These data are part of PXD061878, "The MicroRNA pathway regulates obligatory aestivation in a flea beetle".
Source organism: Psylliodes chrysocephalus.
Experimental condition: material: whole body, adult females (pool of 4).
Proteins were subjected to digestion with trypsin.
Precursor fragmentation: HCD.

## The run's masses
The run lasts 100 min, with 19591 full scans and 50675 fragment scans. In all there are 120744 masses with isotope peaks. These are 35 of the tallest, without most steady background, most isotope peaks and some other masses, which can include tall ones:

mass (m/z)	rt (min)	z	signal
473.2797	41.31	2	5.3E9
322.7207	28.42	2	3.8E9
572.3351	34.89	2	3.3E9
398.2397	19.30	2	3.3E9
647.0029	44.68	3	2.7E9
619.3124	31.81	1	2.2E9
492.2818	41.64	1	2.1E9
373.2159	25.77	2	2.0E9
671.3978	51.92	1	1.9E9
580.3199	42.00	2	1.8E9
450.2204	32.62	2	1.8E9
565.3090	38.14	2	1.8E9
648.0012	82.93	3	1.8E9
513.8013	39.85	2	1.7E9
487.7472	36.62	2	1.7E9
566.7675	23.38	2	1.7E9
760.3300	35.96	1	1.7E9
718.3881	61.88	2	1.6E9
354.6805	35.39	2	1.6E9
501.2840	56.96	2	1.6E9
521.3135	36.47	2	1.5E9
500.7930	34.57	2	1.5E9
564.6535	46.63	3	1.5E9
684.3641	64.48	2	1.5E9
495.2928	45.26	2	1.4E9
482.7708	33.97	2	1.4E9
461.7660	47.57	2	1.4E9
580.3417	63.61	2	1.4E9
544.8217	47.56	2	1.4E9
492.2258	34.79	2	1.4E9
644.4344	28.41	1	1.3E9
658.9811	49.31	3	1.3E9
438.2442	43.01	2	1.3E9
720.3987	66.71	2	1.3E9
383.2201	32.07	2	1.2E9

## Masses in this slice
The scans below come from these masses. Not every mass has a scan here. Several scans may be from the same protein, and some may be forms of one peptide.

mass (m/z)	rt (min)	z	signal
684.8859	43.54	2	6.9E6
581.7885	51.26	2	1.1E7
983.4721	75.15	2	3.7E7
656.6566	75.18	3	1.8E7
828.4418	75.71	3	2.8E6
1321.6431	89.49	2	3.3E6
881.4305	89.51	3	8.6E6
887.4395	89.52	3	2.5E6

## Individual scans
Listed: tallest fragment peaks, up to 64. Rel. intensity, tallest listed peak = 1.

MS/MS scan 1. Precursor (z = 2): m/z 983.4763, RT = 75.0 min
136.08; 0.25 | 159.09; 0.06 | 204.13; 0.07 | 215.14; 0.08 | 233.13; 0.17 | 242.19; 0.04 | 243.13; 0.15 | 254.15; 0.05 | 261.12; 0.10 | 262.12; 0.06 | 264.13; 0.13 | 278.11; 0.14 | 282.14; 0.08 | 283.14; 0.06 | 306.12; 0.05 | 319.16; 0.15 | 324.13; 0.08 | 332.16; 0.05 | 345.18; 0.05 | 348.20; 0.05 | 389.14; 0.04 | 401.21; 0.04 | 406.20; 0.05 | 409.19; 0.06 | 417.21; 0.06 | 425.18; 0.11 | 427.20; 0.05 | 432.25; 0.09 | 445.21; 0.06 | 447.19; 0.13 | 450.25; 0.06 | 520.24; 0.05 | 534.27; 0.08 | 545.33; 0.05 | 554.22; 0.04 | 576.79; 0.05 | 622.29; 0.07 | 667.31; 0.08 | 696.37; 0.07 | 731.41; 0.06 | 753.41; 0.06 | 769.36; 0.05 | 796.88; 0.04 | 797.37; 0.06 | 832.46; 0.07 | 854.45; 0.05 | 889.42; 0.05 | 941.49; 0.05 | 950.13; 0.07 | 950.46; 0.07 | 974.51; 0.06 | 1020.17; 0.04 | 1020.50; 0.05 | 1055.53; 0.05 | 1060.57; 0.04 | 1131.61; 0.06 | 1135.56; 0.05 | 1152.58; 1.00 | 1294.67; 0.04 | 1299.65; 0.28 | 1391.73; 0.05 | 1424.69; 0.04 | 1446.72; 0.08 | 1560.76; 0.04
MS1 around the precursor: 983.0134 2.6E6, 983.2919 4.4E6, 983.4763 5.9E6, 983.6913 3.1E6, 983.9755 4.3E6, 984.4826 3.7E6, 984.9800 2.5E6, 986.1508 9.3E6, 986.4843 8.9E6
Labelled peaks: 136.08 is imm. Y, 215.14 is a2, 243.13 is b2, 262.12 is NF internal, 278.11 is YN internal, 406.20 is b3, 409.19 is NFF internal, 425.18 is YNF internal, 450.25 is y3, 520.24 is b4, 554.22 is EYNF internal, 576.79 is y10++, 667.31 is b5, 753.41 is y6, 854.45 is y7, 941.49 is y8, 1055.53 is y9, 1135.56 is y10-NH3, 1152.58 is y10, 1299.65 is y11, 1446.72 is y12, 1560.76 is y13
Proposed peptide: LEYNFFPNSTGFVQFR
Assignment confidence: 99%
Next best: nothing close

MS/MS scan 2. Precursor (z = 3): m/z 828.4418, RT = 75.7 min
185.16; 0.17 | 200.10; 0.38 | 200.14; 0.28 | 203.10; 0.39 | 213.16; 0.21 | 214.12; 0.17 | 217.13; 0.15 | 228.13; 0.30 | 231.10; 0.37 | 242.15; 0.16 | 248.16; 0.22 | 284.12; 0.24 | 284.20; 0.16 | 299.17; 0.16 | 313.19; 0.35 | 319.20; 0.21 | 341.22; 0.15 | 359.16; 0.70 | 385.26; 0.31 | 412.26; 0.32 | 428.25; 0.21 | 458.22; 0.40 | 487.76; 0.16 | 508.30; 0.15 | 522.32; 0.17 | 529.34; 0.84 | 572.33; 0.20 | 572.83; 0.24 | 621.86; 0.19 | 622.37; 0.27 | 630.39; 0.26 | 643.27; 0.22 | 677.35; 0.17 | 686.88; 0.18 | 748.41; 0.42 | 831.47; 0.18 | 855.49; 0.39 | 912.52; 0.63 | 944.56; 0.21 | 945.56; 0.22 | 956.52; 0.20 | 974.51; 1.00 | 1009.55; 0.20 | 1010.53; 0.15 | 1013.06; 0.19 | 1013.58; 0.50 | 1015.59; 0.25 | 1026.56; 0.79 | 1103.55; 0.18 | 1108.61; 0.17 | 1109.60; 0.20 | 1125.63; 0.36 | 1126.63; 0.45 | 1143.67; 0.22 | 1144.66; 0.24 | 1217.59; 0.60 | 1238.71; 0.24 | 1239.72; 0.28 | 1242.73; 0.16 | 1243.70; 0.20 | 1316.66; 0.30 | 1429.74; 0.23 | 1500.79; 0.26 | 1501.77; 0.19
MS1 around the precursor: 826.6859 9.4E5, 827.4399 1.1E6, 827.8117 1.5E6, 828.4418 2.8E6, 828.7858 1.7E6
Labelled peaks: 203.10 is a2, 231.10 is b2, 284.20 is ALV internal, 313.19 is IQA internal, 341.22 is QVI internal, 359.16 is b3, 385.26 is y3, 412.26 is VIQA internal, 458.22 is b4, 487.76 is y8++, 522.32 is y4, 748.41 is y6, 956.52 is y17++, 974.51 is y8, 1013.06 is y18++, 1103.55 is y9, 1126.63 is y20++, 1217.59 is y10, 1316.66 is y11, 1429.74 is y12, 1500.79 is y13
Proposed peptide: TEQVIQALVALVNEPEPEHPLR selected as M+1
Assignment confidence: 90%
Next best: nothing close

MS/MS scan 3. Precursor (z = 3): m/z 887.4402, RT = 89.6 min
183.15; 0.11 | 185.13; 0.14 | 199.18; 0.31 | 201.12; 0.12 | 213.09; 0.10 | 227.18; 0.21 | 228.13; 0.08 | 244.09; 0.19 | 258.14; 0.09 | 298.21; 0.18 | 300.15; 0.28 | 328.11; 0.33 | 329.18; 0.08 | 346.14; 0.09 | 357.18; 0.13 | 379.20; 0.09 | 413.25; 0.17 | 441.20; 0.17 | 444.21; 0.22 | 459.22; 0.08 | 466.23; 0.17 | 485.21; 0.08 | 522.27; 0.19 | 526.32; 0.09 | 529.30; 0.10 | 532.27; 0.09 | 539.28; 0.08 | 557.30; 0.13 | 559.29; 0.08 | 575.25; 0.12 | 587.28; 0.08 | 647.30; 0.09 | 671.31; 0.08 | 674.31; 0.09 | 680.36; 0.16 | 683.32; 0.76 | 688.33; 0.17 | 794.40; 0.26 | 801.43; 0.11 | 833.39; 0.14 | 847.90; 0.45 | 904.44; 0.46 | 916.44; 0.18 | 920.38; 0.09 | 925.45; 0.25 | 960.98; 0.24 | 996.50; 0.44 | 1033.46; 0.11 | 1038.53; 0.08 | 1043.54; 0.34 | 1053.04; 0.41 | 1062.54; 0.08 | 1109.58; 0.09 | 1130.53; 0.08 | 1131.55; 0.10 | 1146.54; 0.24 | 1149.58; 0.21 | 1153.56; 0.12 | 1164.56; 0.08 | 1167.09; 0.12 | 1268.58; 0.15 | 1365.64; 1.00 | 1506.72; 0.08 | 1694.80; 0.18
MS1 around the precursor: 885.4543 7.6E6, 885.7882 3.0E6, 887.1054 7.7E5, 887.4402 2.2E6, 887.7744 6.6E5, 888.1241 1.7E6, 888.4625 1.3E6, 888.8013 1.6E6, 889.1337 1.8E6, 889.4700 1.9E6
Labelled peaks: 199.18 is a2, 227.18 is b2, 328.11 is PDD internal, 329.18 is NTL internal, 379.20 is y3, 441.20 is IPDD internal, 466.23 is y4, 674.31 is y12-H2O++, 680.36 is y6, 683.32 is y12++, 794.40 is y7, 925.45 is y8, 1038.53 is y9, 1153.56 is y10, 1268.58 is y11, 1365.64 is y12
Proposed peptide: IISNM[Oxidation]ELDFTIPDDLMNTLSTMK selected as M+2
Assignment confidence: 60%
Next best: IISNMELDFTIP[Oxidation]DDLMNTLSTMK selected as M+2, 25%; none of these, 15%
Same sequence; the site is what is uncertain.

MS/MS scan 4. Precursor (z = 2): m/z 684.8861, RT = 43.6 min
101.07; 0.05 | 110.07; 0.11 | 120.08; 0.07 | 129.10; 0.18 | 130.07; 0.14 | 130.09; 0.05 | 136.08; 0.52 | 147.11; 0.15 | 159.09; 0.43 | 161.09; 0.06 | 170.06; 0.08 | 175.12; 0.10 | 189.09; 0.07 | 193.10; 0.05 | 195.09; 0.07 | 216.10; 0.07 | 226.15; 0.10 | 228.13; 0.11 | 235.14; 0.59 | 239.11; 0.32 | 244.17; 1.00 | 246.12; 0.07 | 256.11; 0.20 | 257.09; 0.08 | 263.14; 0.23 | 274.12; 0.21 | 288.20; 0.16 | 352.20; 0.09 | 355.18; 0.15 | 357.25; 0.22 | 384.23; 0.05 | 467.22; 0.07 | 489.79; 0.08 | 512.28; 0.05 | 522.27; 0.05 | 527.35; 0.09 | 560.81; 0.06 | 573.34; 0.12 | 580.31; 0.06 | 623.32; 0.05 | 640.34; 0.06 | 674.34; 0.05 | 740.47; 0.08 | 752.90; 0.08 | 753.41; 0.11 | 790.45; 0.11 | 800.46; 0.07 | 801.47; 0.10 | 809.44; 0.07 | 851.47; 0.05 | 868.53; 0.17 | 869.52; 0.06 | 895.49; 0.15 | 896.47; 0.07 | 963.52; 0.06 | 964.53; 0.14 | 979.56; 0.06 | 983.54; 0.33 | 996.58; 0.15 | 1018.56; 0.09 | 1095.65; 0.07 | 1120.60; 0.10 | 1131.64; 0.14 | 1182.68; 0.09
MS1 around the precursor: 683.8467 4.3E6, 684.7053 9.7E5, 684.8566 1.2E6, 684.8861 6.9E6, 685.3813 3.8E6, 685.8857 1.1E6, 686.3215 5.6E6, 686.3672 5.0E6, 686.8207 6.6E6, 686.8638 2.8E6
Labelled peaks: 101.07 is imm. Q, 129.10 is y1-H2O, 130.09 is y1-NH3, 147.11 is y1, 159.09 is imm. W, 226.15 is y2-H2O, 244.17 is y2, 246.12 is a2, 256.11 is b2-H2O, 274.12 is b2, 355.18 is b3-H2O, 357.25 is y3, 384.23 is NVAV internal, 527.35 is y5, 740.47 is y7, 868.53 is y8, 979.56 is y9-NH3, 996.58 is y9, 1095.65 is y10, 1182.68 is y11
Proposed peptide: WSVQQNVAVIPK
Assignment confidence: 99%
Next best: nothing close

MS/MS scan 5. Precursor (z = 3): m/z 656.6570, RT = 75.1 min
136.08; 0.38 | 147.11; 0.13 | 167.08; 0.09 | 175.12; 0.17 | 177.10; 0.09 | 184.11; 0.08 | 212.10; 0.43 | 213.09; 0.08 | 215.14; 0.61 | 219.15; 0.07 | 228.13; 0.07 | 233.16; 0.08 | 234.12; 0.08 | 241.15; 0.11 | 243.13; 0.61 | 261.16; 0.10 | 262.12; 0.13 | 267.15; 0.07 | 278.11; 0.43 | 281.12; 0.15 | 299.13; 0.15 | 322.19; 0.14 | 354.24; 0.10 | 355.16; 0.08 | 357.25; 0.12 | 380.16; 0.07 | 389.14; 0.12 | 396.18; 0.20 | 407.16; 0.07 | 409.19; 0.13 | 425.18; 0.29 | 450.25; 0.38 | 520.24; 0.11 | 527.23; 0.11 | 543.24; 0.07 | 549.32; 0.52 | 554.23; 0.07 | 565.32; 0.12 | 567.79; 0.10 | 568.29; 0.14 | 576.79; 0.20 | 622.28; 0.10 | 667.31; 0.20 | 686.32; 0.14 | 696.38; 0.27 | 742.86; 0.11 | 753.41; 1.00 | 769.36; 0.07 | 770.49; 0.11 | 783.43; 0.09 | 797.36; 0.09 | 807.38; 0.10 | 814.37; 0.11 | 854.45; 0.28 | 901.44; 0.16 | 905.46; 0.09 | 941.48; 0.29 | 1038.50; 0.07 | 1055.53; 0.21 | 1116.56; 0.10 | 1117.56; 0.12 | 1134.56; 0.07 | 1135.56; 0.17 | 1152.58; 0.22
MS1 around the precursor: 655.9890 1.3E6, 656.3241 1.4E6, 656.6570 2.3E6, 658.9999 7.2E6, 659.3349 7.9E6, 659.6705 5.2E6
Labelled peaks: 136.08 is imm. Y, 175.12 is y1, 184.11 is PN-CO internal, 212.10 is PN internal, 215.14 is a2, 228.13 is VQ internal, 234.12 is NF-CO internal, 243.13 is b2, 262.12 is NF internal, 278.11 is YN internal, 281.12 is PNS-H2O internal, 299.13 is PNS internal, 322.19 is y2, 389.14 is EYN-H2O internal, 407.16 is EYN internal, 409.19 is NFF internal, 425.18 is YNF internal, 450.25 is y3, 520.24 is b4, 549.32 is y4, 554.23 is EYNF internal, 567.79 is y10-H2O++, 568.29 is y10-NH3++, 576.79 is y10++, 667.31 is b5, 696.38 is y5, 753.41 is y6, 814.37 is b6, 854.45 is y7, 941.48 is y8, 1038.50 is y9-NH3, 1055.53 is y9, 1134.56 is y10-H2O, 1135.56 is y10-H2O iso1, 1152.58 is y10
Proposed peptide: LEYNFFPNSTGFVQFR selected as M+2
Assignment confidence: 99%
Next best: nothing close

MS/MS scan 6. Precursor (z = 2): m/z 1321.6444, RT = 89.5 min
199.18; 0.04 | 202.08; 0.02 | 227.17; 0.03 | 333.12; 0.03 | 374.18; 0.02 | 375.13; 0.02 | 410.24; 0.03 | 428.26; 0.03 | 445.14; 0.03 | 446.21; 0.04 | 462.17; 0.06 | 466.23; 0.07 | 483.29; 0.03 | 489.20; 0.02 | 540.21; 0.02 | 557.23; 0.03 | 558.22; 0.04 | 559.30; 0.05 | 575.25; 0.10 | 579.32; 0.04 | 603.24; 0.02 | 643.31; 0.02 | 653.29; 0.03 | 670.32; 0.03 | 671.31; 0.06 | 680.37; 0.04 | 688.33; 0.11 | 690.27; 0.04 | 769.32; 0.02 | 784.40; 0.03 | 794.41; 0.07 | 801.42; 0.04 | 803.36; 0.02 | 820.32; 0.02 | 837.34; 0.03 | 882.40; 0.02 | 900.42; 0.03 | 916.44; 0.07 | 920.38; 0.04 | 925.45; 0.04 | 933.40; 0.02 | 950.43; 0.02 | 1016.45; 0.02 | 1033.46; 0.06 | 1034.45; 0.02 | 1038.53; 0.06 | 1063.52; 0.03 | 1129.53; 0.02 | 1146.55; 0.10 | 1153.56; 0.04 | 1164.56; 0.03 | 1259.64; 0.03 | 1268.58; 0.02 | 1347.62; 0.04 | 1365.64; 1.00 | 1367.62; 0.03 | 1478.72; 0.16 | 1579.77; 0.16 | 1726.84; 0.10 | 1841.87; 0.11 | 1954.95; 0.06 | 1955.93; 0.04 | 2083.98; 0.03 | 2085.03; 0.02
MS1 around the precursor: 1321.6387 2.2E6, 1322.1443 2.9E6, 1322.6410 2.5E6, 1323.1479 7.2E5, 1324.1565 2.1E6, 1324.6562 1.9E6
Labelled peaks: 199.18 is a2, 202.08 is SN internal, 227.17 is b2, 333.12 is SNM internal, 374.18 is MEL internal, 375.13 is NME internal, 410.24 is b4-H2O, 428.26 is b4, 446.21 is ISNM internal, 462.17 is SNME internal, 466.23 is y4, 489.20 is MELD internal, 559.30 is b5, 579.32 is y5, 670.32 is b6-H2O, 671.31 is b6-NH3, 680.37 is y6, 688.33 is b6, 784.40 is b7-NH3, 794.41 is y7, 801.42 is b7, 916.44 is b8, 925.45 is y8, 1038.53 is y9, 1063.52 is b9, 1146.55 is b10-H2O, 1153.56 is y10, 1164.56 is b10, 1259.64 is b11-H2O, 1268.58 is y11, 1347.62 is y12-H2O, 1365.64 is y12, 1478.72 is y13, 1579.77 is y14, 1726.84 is y15, 1841.87 is y16, 1954.95 is y17, 2083.98 is y18
Proposed peptide: IISNMELDFTIPDDLMNTLSTMK
Assignment confidence: 99%
Next best: nothing close

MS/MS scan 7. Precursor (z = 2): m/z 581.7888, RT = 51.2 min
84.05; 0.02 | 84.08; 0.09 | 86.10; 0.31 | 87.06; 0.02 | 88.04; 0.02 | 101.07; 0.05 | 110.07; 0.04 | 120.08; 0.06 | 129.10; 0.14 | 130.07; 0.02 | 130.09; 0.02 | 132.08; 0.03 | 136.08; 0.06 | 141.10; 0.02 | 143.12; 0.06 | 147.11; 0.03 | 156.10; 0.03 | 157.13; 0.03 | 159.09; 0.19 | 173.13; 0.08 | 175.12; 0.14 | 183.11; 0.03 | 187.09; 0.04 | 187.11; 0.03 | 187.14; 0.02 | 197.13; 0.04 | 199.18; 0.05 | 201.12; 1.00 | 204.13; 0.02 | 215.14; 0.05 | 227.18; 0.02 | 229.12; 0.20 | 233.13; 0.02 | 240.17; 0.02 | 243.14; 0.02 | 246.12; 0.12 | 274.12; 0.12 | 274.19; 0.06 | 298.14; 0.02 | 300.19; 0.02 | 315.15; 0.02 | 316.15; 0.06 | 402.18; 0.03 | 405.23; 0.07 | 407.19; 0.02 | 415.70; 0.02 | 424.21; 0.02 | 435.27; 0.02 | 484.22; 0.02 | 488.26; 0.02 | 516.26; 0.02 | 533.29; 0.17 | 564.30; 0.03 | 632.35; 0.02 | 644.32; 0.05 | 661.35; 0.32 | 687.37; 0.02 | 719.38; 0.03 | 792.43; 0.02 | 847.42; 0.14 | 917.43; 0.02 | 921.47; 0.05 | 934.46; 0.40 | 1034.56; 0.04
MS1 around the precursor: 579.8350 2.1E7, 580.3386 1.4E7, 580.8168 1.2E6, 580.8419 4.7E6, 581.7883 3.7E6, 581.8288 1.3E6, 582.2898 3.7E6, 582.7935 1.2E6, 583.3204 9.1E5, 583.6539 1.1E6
Labelled peaks: 84.05 is imm. Q-NH3, 86.10 is imm. L/I, 88.04 is a1, 101.07 is imm. Q, 159.09 is imm. W, 175.12 is y1, 201.12 is a2, 229.12 is b2, 246.12 is SW-CO internal, 274.12 is SW internal, 274.19 is y2, 298.14 is b3-H2O, 315.15 is WQ internal, 316.15 is b3, 402.18 is SWQ internal, 405.23 is y3, 415.70 is y6-NH3++, 424.21 is y6++, 484.22 is b4-H2O, 516.26 is y4-NH3, 533.29 is y4, 644.32 is y5-NH3, 661.35 is y5, 847.42 is y6, 917.43 is y7-NH3, 934.46 is y7
Proposed peptide: DISWQQMVR
Assignment confidence: 99%
Next best: nothing close

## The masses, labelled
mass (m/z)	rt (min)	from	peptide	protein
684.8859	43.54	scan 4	WSVQQNVAVIPK	NADP-dependent oxidoreductase domain-containing protein (A0A9P0GAC3)
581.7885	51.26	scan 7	DISWQQMVR	NADP-dependent oxidoreductase domain-containing protein (A0A9P0GAC3)
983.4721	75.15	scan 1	LEYNFFPNSTGFVQFR	Farnesoic acid O-methyl transferase domain-containing protein (A0A9P0CVC4)
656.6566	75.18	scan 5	LEYNFFPNSTGFVQFR selected as M+2	Farnesoic acid O-methyl transferase domain-containing protein (A0A9P0CVC4)
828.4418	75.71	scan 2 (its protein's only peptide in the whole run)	TEQVIQALVALVNEPEPEHPLR selected as M+1	Ubiquitin-conjugating enzyme E2-18 kDa (A0A9P0GHR3) (rests on one peptide)
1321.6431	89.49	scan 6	IISNMELDFTIPDDLMNTLSTMK	NADP-dependent oxidoreductase domain-containing protein (A0A9P0GAC3)
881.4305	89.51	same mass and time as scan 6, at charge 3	IISNMELDFTIPDDLMNTLSTMK	NADP-dependent oxidoreductase domain-containing protein (A0A9P0GAC3)
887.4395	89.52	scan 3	IISNM[Oxidation]ELDFTIPDDLMNTLSTMK selected as M+2 (site uncertain)	NADP-dependent oxidoreductase domain-containing protein (A0A9P0GAC3)

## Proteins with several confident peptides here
- Scans 3, 4, 6 and 7: 3 peptides of NADP-dependent oxidoreductase domain-containing protein (PSYICH_LOCUS8963, A0A9P0GAC3). These scans cover residues 133-141, 238-249 and 256-278 of its 290 residues.